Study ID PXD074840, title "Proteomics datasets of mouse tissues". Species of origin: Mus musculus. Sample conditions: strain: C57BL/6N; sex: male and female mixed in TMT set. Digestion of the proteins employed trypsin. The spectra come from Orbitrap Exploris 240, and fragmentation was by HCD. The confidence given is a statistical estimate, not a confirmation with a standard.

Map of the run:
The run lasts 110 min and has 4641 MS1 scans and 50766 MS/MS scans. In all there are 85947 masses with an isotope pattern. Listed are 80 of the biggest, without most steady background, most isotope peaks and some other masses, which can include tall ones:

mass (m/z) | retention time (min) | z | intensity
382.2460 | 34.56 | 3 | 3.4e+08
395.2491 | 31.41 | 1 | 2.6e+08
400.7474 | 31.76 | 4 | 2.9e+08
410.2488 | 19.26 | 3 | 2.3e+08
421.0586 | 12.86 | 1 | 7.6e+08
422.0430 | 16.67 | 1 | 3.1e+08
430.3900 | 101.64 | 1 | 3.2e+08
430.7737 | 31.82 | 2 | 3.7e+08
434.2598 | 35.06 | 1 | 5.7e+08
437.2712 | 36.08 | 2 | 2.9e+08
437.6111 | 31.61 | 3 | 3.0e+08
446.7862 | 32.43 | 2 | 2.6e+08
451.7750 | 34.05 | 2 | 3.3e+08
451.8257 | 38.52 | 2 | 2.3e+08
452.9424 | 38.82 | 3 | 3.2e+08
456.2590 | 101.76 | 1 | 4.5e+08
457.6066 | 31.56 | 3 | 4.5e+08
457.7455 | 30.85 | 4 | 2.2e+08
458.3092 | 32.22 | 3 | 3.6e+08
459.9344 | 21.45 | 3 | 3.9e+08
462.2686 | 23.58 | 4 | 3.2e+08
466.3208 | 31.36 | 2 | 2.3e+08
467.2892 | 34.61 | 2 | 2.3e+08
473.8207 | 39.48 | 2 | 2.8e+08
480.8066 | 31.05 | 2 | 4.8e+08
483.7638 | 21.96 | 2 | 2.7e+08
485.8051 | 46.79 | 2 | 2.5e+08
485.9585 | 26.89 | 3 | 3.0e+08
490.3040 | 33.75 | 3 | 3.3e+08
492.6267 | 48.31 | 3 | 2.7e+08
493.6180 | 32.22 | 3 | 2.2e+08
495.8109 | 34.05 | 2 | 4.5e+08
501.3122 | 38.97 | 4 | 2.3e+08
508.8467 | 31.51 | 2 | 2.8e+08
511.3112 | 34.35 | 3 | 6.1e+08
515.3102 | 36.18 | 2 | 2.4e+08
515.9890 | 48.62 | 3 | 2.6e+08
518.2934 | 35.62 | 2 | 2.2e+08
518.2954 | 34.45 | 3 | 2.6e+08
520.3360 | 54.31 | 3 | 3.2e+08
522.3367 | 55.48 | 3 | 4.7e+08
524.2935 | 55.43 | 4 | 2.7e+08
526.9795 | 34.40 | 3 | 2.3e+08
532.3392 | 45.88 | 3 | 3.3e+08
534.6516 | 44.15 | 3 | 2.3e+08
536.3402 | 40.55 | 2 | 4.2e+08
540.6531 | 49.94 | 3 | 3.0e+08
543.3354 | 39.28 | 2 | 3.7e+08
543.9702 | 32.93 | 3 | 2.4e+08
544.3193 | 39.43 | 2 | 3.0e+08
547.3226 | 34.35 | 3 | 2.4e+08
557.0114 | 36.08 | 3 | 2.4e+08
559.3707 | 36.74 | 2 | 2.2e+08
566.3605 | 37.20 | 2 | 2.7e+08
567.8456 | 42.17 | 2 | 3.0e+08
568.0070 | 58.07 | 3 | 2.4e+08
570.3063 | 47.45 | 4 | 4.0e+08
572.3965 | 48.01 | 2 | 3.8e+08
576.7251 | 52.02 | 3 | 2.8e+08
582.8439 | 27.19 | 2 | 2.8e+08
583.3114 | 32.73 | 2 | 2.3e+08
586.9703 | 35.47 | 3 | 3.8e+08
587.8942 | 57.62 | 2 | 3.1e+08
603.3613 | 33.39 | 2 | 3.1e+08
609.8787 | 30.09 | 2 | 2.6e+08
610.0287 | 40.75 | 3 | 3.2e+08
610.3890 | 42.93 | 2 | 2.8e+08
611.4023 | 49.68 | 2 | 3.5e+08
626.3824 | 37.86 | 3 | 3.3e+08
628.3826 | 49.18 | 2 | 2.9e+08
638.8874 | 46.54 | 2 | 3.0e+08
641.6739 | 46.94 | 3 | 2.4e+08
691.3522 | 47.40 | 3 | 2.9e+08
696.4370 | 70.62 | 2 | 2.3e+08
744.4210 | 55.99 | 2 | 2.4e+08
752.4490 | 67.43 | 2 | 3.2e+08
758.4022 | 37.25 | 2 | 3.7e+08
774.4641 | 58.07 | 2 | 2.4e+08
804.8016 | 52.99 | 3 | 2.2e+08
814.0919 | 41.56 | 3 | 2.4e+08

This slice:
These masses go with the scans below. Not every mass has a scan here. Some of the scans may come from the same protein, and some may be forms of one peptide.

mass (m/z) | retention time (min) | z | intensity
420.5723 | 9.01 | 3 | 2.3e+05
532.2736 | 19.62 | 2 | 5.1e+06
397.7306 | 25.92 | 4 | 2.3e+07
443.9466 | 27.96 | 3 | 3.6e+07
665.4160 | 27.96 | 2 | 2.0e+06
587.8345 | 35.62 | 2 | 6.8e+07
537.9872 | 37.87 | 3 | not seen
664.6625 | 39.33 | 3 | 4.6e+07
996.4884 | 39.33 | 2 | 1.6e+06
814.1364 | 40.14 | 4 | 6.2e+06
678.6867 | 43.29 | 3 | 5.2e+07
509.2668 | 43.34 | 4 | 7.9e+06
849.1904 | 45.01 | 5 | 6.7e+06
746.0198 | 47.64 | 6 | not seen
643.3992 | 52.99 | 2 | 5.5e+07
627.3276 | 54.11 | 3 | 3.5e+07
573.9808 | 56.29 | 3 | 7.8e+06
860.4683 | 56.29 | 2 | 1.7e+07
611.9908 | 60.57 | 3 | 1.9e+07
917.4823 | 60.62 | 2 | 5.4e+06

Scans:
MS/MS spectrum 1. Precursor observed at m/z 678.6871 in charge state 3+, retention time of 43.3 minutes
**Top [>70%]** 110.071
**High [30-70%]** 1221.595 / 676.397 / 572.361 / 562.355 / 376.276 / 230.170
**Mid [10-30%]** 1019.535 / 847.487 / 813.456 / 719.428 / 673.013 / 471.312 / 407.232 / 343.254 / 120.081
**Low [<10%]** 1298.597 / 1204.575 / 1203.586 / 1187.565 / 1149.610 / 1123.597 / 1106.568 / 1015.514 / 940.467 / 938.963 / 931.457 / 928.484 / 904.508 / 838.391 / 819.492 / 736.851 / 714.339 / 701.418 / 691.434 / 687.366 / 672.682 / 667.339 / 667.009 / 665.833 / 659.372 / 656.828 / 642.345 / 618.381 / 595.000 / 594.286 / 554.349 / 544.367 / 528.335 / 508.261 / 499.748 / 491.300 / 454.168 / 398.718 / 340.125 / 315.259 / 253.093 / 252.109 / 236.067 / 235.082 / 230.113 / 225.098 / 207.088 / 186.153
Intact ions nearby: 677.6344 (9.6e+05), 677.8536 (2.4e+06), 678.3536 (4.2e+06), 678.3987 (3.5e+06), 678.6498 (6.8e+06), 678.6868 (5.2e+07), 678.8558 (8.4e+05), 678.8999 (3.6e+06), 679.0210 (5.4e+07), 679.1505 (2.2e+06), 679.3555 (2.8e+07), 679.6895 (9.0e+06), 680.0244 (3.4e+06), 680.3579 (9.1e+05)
Leading candidate: [+229.1629]-IQTFQGDSDHNWK[+229.1629] (99%)
From: Meprin A subunit alpha (Mep1a, P28825)
Ion assignments: [(376.276, "y1"), (562.355, "y2"), (676.397, "y3"), (813.456, "y4"), (407.232, "y4++"), (928.484, "y5"), (1015.514, "y6"), (508.261, "y6++"), (1187.565, "y8"), (594.286, "y8++"), (343.254, "b1"), (471.312, "b2"), (572.361, "b3"), (719.428, "b4"), (847.487, "b5"), (904.508, "b6"), (1019.535, "b7"), (1106.568, "b8"), (1221.595, "b9"), (736.851, "b11++"), (659.372, "y3-NH3"), (398.718, "y4-NH3++"), (499.748, "y6-NH3++"), (1298.597, "y9-NH3"), (554.349, "b3-H2O"), (701.418, "b4-H2O"), (1203.586, "b9-H2O"), (1204.575, "b9-NH3"), (315.259, "a1"), (544.367, "a3"), (691.434, "a4"), (819.492, "a5"), (672.682, "precursor-H2O+++"), (673.013, "precursor-NH3+++"), (225.098, "internal-DH-CO"), (230.113, "internal-QT"), (252.109, "internal-HN"), (253.093, "internal-DH"), (340.125, "internal-SDH"), (454.168, "internal-SDHN"), (110.071, "immonium H"), (120.081, "immonium F"), (230.170, "whole tag")]

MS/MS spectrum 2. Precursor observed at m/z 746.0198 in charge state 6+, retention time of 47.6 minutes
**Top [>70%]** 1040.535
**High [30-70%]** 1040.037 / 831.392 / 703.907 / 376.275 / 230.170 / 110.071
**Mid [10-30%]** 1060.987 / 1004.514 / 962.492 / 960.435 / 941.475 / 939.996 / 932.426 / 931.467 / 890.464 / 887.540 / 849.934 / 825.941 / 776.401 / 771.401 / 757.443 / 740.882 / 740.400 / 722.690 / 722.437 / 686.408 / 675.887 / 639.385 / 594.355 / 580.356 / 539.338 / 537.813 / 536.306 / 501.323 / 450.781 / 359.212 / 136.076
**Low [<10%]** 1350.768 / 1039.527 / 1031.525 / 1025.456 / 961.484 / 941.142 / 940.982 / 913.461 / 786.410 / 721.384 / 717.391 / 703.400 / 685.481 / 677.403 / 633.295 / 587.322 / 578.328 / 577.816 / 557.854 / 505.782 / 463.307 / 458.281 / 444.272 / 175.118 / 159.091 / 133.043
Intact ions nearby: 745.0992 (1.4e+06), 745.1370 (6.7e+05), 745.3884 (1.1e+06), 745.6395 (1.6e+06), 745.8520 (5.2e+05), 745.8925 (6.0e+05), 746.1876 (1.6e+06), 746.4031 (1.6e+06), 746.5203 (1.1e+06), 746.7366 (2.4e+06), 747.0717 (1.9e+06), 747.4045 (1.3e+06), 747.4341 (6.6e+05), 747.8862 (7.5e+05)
Leading candidate: [+229.1629]-TNVC[+57.0215]GMIQGTRDDADWAHGDSSQPEQVDHTLVGQC[+57.0215]K[+229.1629] (60%); alternatively something else (40%)
From: Meprin A subunit alpha (Mep1a, P28825), if the peptide is right
Ion assignments: [(376.275, "y1"), (536.306, "y2"), (721.384, "y4"), (932.426, "b15++"), (1060.987, "b17++"), (577.816, "y8-NH3++"), (110.071, "immonium H"), (133.043, "immonium C(cam)"), (159.091, "immonium W"), (230.170, "whole tag")]

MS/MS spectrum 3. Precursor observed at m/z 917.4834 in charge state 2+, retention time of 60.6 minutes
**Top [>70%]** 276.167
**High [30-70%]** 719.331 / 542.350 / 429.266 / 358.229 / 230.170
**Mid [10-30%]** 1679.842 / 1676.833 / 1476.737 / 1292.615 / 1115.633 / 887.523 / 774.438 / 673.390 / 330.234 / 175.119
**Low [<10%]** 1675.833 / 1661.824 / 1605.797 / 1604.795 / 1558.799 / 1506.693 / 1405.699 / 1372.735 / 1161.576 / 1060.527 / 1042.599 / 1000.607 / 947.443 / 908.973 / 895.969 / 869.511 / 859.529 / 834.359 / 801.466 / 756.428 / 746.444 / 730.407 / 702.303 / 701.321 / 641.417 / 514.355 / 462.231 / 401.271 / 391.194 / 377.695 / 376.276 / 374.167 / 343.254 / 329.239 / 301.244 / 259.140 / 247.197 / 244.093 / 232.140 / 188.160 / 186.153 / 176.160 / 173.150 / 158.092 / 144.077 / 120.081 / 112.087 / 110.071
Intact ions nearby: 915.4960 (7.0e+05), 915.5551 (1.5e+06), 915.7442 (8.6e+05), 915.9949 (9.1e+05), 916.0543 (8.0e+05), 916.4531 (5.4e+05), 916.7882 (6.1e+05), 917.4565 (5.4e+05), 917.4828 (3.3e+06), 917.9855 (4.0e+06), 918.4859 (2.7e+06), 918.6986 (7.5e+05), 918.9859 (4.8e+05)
Leading candidate: [+229.1629]-QAIMTILDQEADTR (99%)
From: Meprin A subunit alpha (Mep1a, P28825)
Ion assignments: [(175.119, "y1"), (276.167, "y2"), (391.194, "y3"), (462.231, "y4"), (719.331, "y6"), (834.359, "y7"), (947.443, "y8"), (1060.527, "y9"), (1161.576, "y10"), (1292.615, "y11"), (1405.699, "y12"), (1476.737, "y13"), (358.229, "b1"), (429.266, "b2"), (542.350, "b3"), (673.390, "b4"), (774.438, "b5"), (887.523, "b6"), (1000.607, "b7"), (1115.633, "b8"), (1372.735, "b10"), (1558.799, "b12"), (158.092, "y1-NH3"), (259.140, "y2-NH3"), (374.167, "y3-NH3"), (701.321, "y6-H2O"), (702.303, "y6-NH3"), (756.428, "b5-H2O"), (869.511, "b6-H2O"), (330.234, "a1"), (401.271, "a2"), (514.355, "a3"), (746.444, "a5"), (859.529, "a6"), (908.973, "precursor-NH3++"), (244.093, "internal-DQ"), (112.087, "immonium R-NH3"), (230.170, "whole tag")]

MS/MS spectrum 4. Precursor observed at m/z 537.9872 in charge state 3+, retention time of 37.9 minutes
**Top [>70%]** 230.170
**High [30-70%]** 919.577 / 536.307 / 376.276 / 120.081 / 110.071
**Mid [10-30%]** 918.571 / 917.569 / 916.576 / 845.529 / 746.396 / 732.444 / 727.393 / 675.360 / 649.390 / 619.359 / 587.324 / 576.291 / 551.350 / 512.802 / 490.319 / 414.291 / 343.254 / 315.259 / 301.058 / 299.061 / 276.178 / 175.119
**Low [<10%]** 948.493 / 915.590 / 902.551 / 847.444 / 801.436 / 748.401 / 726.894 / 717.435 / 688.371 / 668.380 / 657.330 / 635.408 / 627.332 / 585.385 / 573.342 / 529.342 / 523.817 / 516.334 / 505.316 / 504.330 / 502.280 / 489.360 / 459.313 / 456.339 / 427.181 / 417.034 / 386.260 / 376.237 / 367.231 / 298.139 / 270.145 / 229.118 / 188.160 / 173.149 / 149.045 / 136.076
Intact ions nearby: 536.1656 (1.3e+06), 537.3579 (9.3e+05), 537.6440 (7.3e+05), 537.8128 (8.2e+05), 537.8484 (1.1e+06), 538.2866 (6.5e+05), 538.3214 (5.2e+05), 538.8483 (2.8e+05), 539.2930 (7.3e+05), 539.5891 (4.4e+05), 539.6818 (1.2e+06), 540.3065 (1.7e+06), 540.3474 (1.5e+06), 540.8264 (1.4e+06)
Leading candidate: [+229.1629]-IAHVTLNEEK[+229.1629] (99%)
From: Meprin A subunit alpha (Mep1a, P28825)
Ion assignments: [(376.276, "y1"), (505.316, "y2"), (748.401, "y4"), (343.254, "b1"), (414.291, "b2"), (551.350, "b3"), (276.178, "b3++"), (376.237, "b5++"), (367.231, "b5-H2O++"), (315.259, "a1"), (110.071, "immonium H"), (230.170, "whole tag")]

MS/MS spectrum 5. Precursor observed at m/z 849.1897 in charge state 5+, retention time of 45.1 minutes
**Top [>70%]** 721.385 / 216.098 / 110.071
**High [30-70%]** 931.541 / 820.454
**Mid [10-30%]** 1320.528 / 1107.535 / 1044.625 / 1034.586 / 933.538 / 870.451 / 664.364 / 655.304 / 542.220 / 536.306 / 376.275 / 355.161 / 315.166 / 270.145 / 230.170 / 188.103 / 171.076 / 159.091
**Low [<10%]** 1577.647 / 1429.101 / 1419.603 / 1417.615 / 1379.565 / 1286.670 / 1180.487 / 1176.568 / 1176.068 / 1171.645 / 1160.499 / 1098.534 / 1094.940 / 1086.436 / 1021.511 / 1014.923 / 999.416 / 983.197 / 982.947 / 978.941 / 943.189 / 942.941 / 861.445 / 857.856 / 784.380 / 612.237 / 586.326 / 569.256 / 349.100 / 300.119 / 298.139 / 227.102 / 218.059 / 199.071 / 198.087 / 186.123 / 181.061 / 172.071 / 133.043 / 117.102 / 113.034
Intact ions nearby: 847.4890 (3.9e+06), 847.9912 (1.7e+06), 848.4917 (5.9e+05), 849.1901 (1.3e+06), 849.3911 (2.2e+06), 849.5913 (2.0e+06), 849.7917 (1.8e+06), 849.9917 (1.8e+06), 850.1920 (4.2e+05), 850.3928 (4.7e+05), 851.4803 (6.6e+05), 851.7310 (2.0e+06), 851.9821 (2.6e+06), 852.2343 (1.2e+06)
Leading candidate: TNVC[+57.0215]GMIQGTRDDADWAHGDSSQPEQVDHTLVGQC[+57.0215]K[+229.1629] (90%)
From: Meprin A subunit alpha (Mep1a, P28825)
Ion assignments: [(376.275, "y1"), (536.306, "y2"), (664.364, "y3"), (721.385, "y4"), (820.454, "y5"), (933.538, "y6"), (1034.586, "y7"), (1171.645, "y8"), (586.326, "y8++"), (1286.670, "y9"), (870.451, "y13++"), (1021.511, "y16++"), (1107.535, "y18++"), (1176.068, "y19++"), (784.380, "y19+++"), (216.098, "b2"), (315.166, "b3"), (1429.101, "b26++"), (861.445, "y13-H2O++"), (1098.534, "y18-H2O++"), (198.087, "b2-H2O"), (199.071, "b2-NH3"), (298.139, "b3-NH3"), (188.103, "a2"), (218.059, "internal-C[+57.0215]G"), (227.102, "internal-PE"), (349.100, "internal-C[+57.0215]GM"), (355.161, "internal-QPE"), (569.256, "internal-PEQVD"), (110.071, "immonium H"), (133.043, "immonium C(cam)"), (159.091, "immonium W"), (230.170, "whole tag"), (1176.568, "y19++ M+1")]

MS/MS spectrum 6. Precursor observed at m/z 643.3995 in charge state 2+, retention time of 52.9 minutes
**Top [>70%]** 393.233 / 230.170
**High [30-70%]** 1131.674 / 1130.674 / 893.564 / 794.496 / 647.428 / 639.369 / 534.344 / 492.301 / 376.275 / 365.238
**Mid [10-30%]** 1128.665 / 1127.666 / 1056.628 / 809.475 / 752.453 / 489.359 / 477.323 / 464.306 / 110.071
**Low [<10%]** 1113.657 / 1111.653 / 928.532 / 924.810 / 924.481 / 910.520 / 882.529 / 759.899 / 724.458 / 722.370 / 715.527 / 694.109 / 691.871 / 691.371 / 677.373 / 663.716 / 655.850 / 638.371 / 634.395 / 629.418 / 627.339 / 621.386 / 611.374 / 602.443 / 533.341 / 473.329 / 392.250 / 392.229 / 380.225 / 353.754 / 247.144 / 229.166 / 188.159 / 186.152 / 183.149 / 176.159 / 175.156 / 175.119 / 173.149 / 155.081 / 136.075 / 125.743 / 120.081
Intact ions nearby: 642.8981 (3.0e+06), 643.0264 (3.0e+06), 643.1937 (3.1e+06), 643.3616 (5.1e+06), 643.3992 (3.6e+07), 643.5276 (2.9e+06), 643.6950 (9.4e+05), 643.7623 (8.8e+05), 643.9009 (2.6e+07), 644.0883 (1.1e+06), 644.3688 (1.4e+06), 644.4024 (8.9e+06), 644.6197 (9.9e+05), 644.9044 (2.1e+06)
Leading candidate: [+229.1629]-YVFLGTK[+229.1629] (99%)
From: Meprin A subunit alpha (Mep1a, P28825)
Ion assignments: [(376.275, "y1"), (477.323, "y2"), (534.344, "y3"), (647.428, "y4"), (794.496, "y5"), (893.564, "y6"), (393.233, "b1"), (492.301, "b2"), (639.369, "b3"), (752.453, "b4"), (809.475, "b5"), (910.520, "b6"), (629.418, "y4-H2O"), (365.238, "a1"), (464.306, "a2"), (611.374, "a3"), (724.458, "a4"), (882.529, "a6"), (634.395, "precursor-H2O++"), (247.144, "internal-VF"), (120.081, "immonium F"), (136.075, "immonium Y"), (230.170, "whole tag")]

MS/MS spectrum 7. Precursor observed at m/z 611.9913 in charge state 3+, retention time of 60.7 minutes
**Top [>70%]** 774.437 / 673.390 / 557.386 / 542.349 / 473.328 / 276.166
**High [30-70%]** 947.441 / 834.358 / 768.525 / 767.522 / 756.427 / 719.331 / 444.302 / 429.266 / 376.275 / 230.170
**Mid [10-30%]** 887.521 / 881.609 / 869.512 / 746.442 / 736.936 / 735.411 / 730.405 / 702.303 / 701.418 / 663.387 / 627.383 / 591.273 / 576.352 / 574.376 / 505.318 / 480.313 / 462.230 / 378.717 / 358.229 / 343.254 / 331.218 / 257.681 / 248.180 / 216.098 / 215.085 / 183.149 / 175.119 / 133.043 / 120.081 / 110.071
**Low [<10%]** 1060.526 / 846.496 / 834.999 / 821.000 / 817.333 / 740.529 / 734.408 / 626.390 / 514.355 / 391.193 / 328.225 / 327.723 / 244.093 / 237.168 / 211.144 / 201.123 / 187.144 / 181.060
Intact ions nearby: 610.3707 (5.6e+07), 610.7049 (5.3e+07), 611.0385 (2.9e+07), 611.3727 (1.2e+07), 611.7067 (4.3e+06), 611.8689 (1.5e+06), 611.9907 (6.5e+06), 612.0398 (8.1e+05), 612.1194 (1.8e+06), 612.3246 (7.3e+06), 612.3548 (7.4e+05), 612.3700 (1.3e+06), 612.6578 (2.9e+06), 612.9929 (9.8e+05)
Same neutral mass as scan 3, at another charge and at about the same time. Recurring here: that scan's y1, y2, y3, y4, y6, y7, y8 and y9.
Leading candidate: [+229.1629]-QAIMTILDQEADTR (99%)
From: Meprin A subunit alpha (Mep1a, P28825)
Ion assignments: [(175.119, "y1"), (276.166, "y2"), (391.193, "y3"), (462.230, "y4"), (591.273, "y5"), (719.331, "y6"), (834.358, "y7"), (947.441, "y8"), (1060.526, "y9"), (358.229, "b1"), (429.266, "b2"), (542.349, "b3"), (673.390, "b4"), (774.437, "b5"), (887.521, "b6"), (702.303, "y6-NH3"), (817.333, "y7-NH3"), (756.427, "b5-H2O"), (869.512, "b6-H2O"), (514.355, "a3"), (746.442, "a5"), (216.098, "internal-DQ-CO"), (244.093, "internal-DQ"), (328.225, "internal-TIL"), (230.170, "whole tag")]

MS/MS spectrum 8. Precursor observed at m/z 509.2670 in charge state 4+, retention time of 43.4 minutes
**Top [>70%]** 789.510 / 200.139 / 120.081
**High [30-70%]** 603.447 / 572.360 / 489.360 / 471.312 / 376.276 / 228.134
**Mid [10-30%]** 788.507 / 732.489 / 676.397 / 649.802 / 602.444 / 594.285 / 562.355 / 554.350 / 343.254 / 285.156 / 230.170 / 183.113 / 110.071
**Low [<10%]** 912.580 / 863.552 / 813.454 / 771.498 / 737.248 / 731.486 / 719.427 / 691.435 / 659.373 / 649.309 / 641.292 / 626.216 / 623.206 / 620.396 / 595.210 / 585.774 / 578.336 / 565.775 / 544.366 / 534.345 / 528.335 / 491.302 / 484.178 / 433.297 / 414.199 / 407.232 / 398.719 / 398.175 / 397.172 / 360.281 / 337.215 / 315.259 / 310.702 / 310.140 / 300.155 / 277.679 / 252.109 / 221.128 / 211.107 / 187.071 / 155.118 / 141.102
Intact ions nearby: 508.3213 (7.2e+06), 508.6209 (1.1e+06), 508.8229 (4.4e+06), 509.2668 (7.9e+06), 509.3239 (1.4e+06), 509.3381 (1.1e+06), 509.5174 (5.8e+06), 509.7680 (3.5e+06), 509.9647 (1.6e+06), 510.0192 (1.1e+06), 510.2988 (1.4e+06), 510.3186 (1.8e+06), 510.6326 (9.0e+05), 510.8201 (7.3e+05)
Same neutral mass as scan 1, at another charge and at about the same time. Recurring here: that scan's b3, b4, y1, y2, y3, y4, y4++ and y8++.
Leading candidate: [+229.1629]-IQTFQGDSDHNWK[+229.1629] (99%)
From: Meprin A subunit alpha (Mep1a, P28825)
Ion assignments: [(376.276, "y1"), (562.355, "y2"), (676.397, "y3"), (813.454, "y4"), (407.232, "y4++"), (565.775, "y7++"), (594.285, "y8++"), (343.254, "b1"), (471.312, "b2"), (572.360, "b3"), (719.427, "b4"), (659.373, "y3-NH3"), (398.719, "y4-NH3++"), (585.774, "y8-NH3++"), (649.309, "y9-H2O++"), (649.802, "y9-NH3++"), (554.350, "b3-H2O"), (315.259, "a1"), (544.366, "a3"), (691.435, "a4"), (252.109, "internal-HN"), (110.071, "immonium H"), (120.081, "immonium F"), (230.170, "whole tag")]

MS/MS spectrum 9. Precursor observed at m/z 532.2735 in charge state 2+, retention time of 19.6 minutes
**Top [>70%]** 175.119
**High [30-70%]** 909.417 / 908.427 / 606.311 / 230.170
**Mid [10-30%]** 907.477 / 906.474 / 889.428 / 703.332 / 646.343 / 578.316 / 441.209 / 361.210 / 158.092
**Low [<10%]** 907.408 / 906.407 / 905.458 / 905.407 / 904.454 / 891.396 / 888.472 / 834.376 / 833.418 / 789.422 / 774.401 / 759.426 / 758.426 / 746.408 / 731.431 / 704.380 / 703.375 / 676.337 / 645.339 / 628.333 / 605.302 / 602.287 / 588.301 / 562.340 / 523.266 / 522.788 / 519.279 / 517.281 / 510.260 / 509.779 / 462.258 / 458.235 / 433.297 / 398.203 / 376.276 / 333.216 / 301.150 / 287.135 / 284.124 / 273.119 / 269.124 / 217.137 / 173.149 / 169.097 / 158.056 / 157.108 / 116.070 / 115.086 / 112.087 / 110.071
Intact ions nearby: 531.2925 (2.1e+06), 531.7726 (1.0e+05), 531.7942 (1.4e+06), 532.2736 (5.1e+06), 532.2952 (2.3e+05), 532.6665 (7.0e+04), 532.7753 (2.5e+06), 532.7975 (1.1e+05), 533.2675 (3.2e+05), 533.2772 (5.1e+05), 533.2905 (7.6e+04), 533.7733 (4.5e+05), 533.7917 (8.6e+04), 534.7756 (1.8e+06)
Leading candidate: [+229.1629]-MTGSPADR (99%)
From: Meprin A subunit alpha (Mep1a, P28825)
Ion assignments: [(175.119, "y1"), (458.235, "y4"), (602.287, "y6"), (703.332, "y7"), (361.210, "b1"), (462.258, "b2"), (519.279, "b3"), (606.311, "b4"), (774.401, "b6"), (889.428, "b7"), (157.108, "y1-H2O"), (158.092, "y1-NH3"), (273.119, "y2-NH3"), (441.209, "y4-NH3"), (588.301, "b4-H2O"), (333.216, "a1"), (578.316, "a4"), (746.408, "a6"), (523.266, "precursor-H2O++"), (169.097, "internal-PA"), (284.124, "internal-PAD"), (112.087, "immonium R-NH3"), (230.170, "whole tag")]
Probable co-eluting peptide: [+229.1629]-EGTQLER (2+, m/z 531.29): b3 517.281, b4 645.339, y6 703.375, b5 758.426

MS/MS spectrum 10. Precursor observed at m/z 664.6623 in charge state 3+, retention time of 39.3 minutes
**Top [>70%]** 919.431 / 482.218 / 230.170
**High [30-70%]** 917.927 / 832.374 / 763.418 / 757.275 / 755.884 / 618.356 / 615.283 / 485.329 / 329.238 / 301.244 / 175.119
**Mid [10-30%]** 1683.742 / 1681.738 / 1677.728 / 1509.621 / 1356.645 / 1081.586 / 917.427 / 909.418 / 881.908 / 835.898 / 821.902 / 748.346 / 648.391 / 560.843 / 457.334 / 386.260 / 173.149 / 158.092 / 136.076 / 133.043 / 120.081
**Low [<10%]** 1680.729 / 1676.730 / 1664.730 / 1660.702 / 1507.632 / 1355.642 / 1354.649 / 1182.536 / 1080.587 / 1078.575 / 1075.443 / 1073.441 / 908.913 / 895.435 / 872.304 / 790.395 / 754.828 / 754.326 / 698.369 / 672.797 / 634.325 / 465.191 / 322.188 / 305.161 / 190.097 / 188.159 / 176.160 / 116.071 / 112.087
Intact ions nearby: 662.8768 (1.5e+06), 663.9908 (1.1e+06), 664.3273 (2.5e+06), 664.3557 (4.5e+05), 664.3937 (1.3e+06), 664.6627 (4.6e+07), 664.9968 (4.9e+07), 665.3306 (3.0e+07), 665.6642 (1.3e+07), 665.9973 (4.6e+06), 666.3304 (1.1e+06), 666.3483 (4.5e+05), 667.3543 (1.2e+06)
Leading candidate: [+229.1629]-VGVYDK[+229.1629]DC[+57.0215]DC[+57.0215]FR (99%)
From: Meprin A subunit alpha (Mep1a, P28825)
Ion assignments: [(175.119, "y1"), (322.188, "y2"), (482.218, "y3"), (757.275, "y5"), (872.304, "y6"), (615.283, "y7++"), (672.797, "y8++"), (754.326, "y9++"), (832.374, "y11++"), (329.238, "b1"), (386.260, "b2"), (485.329, "b3"), (648.391, "b4"), (763.418, "b5"), (560.843, "b6++"), (618.356, "b7++"), (698.369, "b8++"), (755.884, "b9++"), (835.898, "b10++"), (158.092, "y1-NH3"), (305.161, "y2-NH3"), (465.191, "y3-NH3"), (301.244, "a1"), (457.334, "a3"), (748.346, "internal-DK[+229.1629]DC[+57.0215]"), (112.087, "immonium R-NH3"), (120.081, "immonium F"), (133.043, "immonium C(cam)"), (136.076, "immonium Y"), (230.170, "whole tag"), (754.828, "y9++ M+1")]

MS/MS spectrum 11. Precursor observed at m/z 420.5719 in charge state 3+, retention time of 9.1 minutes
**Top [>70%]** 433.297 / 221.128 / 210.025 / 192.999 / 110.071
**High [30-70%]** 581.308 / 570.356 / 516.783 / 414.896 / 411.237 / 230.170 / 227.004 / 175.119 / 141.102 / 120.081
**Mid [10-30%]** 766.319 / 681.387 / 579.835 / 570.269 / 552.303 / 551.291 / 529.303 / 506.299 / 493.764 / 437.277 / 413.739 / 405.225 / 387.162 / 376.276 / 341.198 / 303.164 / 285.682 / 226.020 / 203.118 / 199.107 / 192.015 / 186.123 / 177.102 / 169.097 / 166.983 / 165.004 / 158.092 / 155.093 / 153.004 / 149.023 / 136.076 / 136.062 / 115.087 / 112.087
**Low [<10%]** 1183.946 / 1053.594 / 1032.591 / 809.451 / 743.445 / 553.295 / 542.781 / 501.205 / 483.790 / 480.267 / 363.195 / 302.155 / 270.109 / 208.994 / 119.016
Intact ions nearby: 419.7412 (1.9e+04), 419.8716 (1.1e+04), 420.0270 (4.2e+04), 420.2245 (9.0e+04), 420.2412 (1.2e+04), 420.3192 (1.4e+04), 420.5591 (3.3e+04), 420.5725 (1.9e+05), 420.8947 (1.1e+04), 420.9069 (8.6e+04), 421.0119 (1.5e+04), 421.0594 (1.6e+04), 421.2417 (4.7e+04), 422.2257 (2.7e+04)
Leading candidate: RDDNAGK[+229.1629]VR (70%); alternatively something else (30%)
From: Meprin A subunit alpha (Mep1a, P28825), if the peptide is right
Ion assignments: [(175.119, "y1"), (437.277, "y6++"), (552.303, "y8++"), (387.162, "b3"), (501.205, "b4"), (493.764, "b7++"), (158.092, "y1-NH3"), (414.896, "precursor-NH3+++"), (112.087, "immonium R-NH3"), (230.170, "whole tag")]

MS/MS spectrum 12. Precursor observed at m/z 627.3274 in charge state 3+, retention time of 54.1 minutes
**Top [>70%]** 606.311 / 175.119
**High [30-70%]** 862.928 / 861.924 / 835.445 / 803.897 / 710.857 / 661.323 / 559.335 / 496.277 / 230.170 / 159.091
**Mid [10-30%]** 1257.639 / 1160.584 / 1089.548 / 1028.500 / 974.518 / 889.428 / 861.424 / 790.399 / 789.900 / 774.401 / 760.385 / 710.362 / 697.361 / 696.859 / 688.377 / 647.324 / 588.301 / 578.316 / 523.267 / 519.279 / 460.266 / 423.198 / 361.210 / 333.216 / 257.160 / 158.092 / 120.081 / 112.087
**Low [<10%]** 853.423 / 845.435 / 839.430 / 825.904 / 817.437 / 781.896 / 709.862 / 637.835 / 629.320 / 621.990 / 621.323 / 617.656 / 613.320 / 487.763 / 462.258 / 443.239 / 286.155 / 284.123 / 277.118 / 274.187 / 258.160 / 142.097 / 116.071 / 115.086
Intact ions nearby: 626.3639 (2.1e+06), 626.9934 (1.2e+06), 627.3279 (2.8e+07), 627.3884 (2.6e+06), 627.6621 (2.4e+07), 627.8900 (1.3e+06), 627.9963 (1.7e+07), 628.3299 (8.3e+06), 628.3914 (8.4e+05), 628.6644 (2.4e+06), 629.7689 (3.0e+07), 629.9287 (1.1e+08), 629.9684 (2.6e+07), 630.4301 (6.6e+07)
Against scan 9, the neutral mass is about 816.43 Da heavier. Recurring here: scan 9's b1, b2, b3, b4, b6, b7 and y1.
Leading candidate: [+229.1629]-MTGSPADRFEVWVR (99%)
From: Meprin A subunit alpha (Mep1a, P28825)
Ion assignments: [(175.119, "y1"), (274.187, "y2"), (460.266, "y3"), (559.335, "y4"), (688.377, "y5"), (835.445, "y6"), (496.277, "y7++"), (637.835, "y10++"), (709.862, "y12++"), (760.385, "y13++"), (361.210, "b1"), (462.258, "b2"), (519.279, "b3"), (606.311, "b4"), (774.401, "b6"), (889.428, "b7"), (523.267, "b8++"), (661.323, "b10++"), (710.857, "b11++"), (803.897, "b12++"), (853.423, "b13++"), (158.092, "y1-NH3"), (257.160, "y2-NH3"), (443.239, "y3-NH3"), (817.437, "y6-H2O"), (974.518, "y7-NH3"), (487.763, "y7-NH3++"), (1089.548, "y8-NH3"), (1160.584, "y9-NH3"), (1257.639, "y10-NH3"), (629.320, "y10-NH3++"), (588.301, "b4-H2O"), (1028.500, "b8-NH3"), (333.216, "a1"), (578.316, "a4"), (621.323, "precursor-H2O+++"), (258.160, "internal-VW-CO"), (277.118, "internal-FE"), (284.123, "internal-PAD"), (286.155, "internal-VW"), (112.087, "immonium R-NH3"), (120.081, "immonium F"), (159.091, "immonium W"), (230.170, "whole tag")]

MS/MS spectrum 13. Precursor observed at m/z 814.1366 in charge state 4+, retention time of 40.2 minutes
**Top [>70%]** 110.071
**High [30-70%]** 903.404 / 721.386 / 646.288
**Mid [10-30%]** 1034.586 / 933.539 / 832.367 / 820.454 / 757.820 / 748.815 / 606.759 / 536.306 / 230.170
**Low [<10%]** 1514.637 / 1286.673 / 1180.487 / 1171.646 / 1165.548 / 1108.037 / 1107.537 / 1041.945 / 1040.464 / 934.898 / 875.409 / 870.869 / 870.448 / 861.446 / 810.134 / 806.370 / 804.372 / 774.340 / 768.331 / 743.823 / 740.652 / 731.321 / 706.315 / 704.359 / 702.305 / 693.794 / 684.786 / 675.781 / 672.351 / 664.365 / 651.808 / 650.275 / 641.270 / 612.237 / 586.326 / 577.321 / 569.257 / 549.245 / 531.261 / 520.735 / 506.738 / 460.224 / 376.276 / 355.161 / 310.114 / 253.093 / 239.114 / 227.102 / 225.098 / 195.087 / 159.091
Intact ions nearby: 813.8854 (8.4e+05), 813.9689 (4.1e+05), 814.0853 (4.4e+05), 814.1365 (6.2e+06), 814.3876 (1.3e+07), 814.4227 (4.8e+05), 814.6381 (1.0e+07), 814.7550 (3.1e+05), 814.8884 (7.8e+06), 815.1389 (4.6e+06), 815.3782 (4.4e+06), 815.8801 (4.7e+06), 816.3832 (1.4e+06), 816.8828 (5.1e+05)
Relative to scan 5, the neutral mass is about 988.39 Da lighter. Shared peaks include that scan's y5, y6, y7, y8, y8++, y9, y13++ and y18++. Moved by the same mass, divided by the ion's charge: that scan's b26++ to 934.898 (b15++ here).
Leading candidate: [+229.1629]-DDADWAHGDSSQPEQVDHTLVGQC[+57.0215]K[+229.1629] (99%)
From: Meprin A subunit alpha (Mep1a, P28825)
Ion assignments: [(376.276, "y1"), (536.306, "y2"), (664.365, "y3"), (721.386, "y4"), (820.454, "y5"), (933.539, "y6"), (1034.586, "y7"), (1171.646, "y8"), (586.326, "y8++"), (1286.673, "y9"), (870.448, "y13++"), (1107.537, "y18++"), (460.224, "b2"), (531.261, "b3"), (646.288, "b4"), (832.367, "b5"), (903.404, "b6"), (1040.464, "b7"), (520.735, "b7++"), (549.245, "b8++"), (606.759, "b9++"), (650.275, "b10++"), (693.794, "b11++"), (1514.637, "b12"), (757.820, "b12++"), (870.869, "b14++"), (934.898, "b15++"), (1041.945, "b17++"), (740.652, "b18+++"), (774.340, "b19+++"), (704.359, "y4-NH3"), (577.321, "y8-H2O++"), (861.446, "y13-H2O++"), (641.270, "b10-H2O++"), (684.786, "b11-H2O++"), (748.815, "b12-H2O++"), (804.372, "a5"), (875.409, "a6"), (195.087, "internal-HG"), (225.098, "internal-DH-CO"), (227.102, "internal-PE"), (239.114, "internal-HT"), (253.093, "internal-DH"), (310.114, "internal-HGD"), (355.161, "internal-QPE"), (569.257, "internal-PEQVD"), (706.315, "internal-PEQVDH"), (110.071, "immonium H"), (159.091, "immonium W"), (230.170, "whole tag"), (1108.037, "y18++ M+1")]

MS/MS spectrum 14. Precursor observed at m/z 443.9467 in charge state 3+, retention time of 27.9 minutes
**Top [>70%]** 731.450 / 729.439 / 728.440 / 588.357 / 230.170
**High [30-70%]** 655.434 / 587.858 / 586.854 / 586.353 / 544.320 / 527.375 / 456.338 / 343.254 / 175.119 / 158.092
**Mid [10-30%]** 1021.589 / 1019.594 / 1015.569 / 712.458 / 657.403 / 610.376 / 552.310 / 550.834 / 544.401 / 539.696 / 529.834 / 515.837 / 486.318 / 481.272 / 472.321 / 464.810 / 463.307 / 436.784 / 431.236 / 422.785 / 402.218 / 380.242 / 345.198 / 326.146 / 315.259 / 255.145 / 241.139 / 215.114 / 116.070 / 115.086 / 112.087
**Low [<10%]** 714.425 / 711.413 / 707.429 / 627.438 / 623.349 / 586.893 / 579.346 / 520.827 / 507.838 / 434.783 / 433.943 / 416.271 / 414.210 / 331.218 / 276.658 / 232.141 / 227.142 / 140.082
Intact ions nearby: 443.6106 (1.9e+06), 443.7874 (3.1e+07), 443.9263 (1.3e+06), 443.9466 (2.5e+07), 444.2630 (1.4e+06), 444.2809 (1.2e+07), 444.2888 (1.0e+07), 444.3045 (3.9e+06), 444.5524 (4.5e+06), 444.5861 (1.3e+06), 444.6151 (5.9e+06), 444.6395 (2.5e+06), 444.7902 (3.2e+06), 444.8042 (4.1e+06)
Leading candidate: [+229.1629]-GDK[+229.1629]LVSPR (99%)
From: Meprin A subunit alpha (Mep1a, P28825)
Ion assignments: [(175.119, "y1"), (464.810, "y6++"), (402.218, "b2"), (380.242, "b3++"), (436.784, "b4++"), (486.318, "b5++"), (529.834, "b6++"), (158.092, "y1-NH3"), (255.145, "y2-NH3"), (520.827, "b6-H2O++"), (112.087, "immonium R-NH3"), (230.170, "whole tag")]
Probable co-eluting peptide: [+229.1629]-NHAAPFSK[+229.1629] (3+, m/z 443.93): y2 463.307, b2 481.272, b3 552.310, y3 610.376, b4 623.349, y4 707.429

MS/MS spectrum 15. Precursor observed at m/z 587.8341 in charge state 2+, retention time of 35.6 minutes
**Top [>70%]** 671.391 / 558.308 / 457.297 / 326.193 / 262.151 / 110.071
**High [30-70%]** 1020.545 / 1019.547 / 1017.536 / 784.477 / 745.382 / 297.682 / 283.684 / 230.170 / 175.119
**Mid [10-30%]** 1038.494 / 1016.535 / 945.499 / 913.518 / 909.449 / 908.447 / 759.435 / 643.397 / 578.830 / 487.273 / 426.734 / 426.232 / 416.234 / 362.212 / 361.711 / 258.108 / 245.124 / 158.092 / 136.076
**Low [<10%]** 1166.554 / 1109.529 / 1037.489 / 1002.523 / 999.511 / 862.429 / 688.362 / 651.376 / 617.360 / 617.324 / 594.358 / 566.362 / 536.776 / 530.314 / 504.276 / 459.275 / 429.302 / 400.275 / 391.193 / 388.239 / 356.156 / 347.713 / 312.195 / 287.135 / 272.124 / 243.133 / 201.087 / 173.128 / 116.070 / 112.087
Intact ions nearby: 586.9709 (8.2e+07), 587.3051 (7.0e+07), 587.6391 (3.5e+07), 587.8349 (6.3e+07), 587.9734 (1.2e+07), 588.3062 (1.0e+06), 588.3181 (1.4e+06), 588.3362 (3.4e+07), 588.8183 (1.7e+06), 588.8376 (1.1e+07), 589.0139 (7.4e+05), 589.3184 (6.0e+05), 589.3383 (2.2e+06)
Leading candidate: [+229.1629]-GEAALLESR (99%)
From: Meprin A subunit alpha (Mep1a, P28825)
Ion assignments: [(175.119, "y1"), (262.151, "y2"), (391.193, "y3"), (504.276, "y4"), (617.360, "y5"), (759.435, "y7"), (416.234, "b2"), (487.273, "b3"), (558.308, "b4"), (671.391, "b5"), (784.477, "b6"), (913.518, "b7"), (158.092, "y1-NH3"), (245.124, "y2-NH3"), (388.239, "a2"), (459.275, "a3"), (530.314, "a4"), (643.397, "a5"), (578.830, "precursor-H2O++"), (272.124, "internal-EAA"), (112.087, "immonium R-NH3"), (230.170, "whole tag")]
Probable co-eluting peptide: [+229.1629]-IGGHGAEYGAEALER (3+, m/z 586.97): b2 400.275, b3 457.297, b4 594.358, y5 617.324, b5 651.376, y6 688.362, y7 745.382, y8 908.447, y9 1037.489

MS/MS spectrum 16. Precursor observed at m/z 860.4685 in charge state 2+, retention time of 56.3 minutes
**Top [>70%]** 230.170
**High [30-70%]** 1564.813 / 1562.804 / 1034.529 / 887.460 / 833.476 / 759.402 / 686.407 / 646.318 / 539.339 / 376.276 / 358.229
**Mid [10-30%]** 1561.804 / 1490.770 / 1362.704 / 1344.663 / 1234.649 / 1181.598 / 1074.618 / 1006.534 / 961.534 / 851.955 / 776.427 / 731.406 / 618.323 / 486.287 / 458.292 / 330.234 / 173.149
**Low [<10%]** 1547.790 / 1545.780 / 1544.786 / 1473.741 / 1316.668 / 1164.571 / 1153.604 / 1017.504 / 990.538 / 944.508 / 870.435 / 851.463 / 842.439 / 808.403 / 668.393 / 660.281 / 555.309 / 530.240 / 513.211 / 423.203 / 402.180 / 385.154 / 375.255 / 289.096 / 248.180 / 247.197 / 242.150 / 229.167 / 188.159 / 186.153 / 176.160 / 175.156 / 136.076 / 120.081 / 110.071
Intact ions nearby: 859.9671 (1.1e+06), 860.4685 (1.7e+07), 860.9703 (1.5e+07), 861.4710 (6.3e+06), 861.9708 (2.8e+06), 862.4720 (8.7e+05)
Leading candidate: [+229.1629]-QQC[+57.0215]LQFFYK[+229.1629] (99%)
From: Meprin A subunit alpha (Mep1a, P28825)
Ion assignments: [(376.276, "y1"), (539.339, "y2"), (686.407, "y3"), (833.476, "y4"), (961.534, "y5"), (1074.618, "y6"), (1234.649, "y7"), (1362.704, "y8"), (358.229, "b1"), (486.287, "b2"), (646.318, "b3"), (759.402, "b4"), (887.460, "b5"), (1034.529, "b6"), (1181.598, "b7"), (1344.663, "b8"), (668.393, "y3-H2O"), (944.508, "y5-NH3"), (870.435, "b5-NH3"), (1017.504, "b6-NH3"), (1164.571, "b7-NH3"), (330.234, "a1"), (458.292, "a2"), (618.323, "a3"), (731.406, "a4"), (1006.534, "a6"), (1153.604, "a7"), (1316.668, "a8"), (851.463, "precursor-H2O++"), (851.955, "precursor-NH3++"), (242.150, "internal-LQ"), (289.096, "internal-QC[+57.0215]"), (402.180, "internal-QC[+57.0215]L"), (423.203, "internal-QFF"), (530.240, "internal-QC[+57.0215]LQ"), (120.081, "immonium F"), (136.076, "immonium Y"), (230.170, "whole tag")]

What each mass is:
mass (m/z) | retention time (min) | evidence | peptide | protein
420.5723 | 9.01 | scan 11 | RDDNAGK[+229.1629]VR (uncertain) | Mep1a, if the peptide is right
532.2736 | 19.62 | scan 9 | [+229.1629]-MTGSPADR | Mep1a
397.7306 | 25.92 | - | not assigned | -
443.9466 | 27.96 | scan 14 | [+229.1629]-GDK[+229.1629]LVSPR | Mep1a
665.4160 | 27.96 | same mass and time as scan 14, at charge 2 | [+229.1629]-GDK[+229.1629]LVSPR | Mep1a
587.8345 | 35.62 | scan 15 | [+229.1629]-GEAALLESR | Mep1a
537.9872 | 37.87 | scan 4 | [+229.1629]-IAHVTLNEEK[+229.1629] | Mep1a
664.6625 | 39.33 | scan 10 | [+229.1629]-VGVYDK[+229.1629]DC[+57.0215]DC[+57.0215]FR | Mep1a
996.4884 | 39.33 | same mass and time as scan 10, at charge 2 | [+229.1629]-VGVYDK[+229.1629]DC[+57.0215]DC[+57.0215]FR | Mep1a
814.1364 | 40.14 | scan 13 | [+229.1629]-DDADWAHGDSSQPEQVDHTLVGQC[+57.0215]K[+229.1629] | Mep1a
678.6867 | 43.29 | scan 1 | [+229.1629]-IQTFQGDSDHNWK[+229.1629] | Mep1a
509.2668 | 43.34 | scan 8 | [+229.1629]-IQTFQGDSDHNWK[+229.1629] | Mep1a
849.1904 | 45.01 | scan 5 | TNVC[+57.0215]GMIQGTRDDADWAHGDSSQPEQVDHTLVGQC[+57.0215]K[+229.1629] | Mep1a
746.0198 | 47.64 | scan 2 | [+229.1629]-TNVC[+57.0215]GMIQGTRDDADWAHGDSSQPEQVDHTLVGQC[+57.0215]K[+229.1629] (uncertain) | Mep1a, if the peptide is right
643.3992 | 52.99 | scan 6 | [+229.1629]-YVFLGTK[+229.1629] | Mep1a
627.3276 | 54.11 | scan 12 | [+229.1629]-MTGSPADRFEVWVR | Mep1a
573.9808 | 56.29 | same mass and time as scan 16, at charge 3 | [+229.1629]-QQC[+57.0215]LQFFYK[+229.1629] | Mep1a
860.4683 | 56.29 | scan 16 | [+229.1629]-QQC[+57.0215]LQFFYK[+229.1629] | Mep1a
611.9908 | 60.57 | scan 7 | [+229.1629]-QAIMTILDQEADTR | Mep1a
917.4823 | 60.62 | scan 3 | [+229.1629]-QAIMTILDQEADTR | Mep1a

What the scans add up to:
- Scans 1, 3, 4, 5, 6, 7, 8, 9, 10, 12, 13, 14, 15 and 16: 12 peptides of Meprin A subunit alpha (Mep1a, P28825). These scans cover residues 273-308, 324-332, 340-362, 376-398, 402-408, 450-457, 506-519 and 551-562 of its 747 residues. Scans 2 and 11 may belong here too.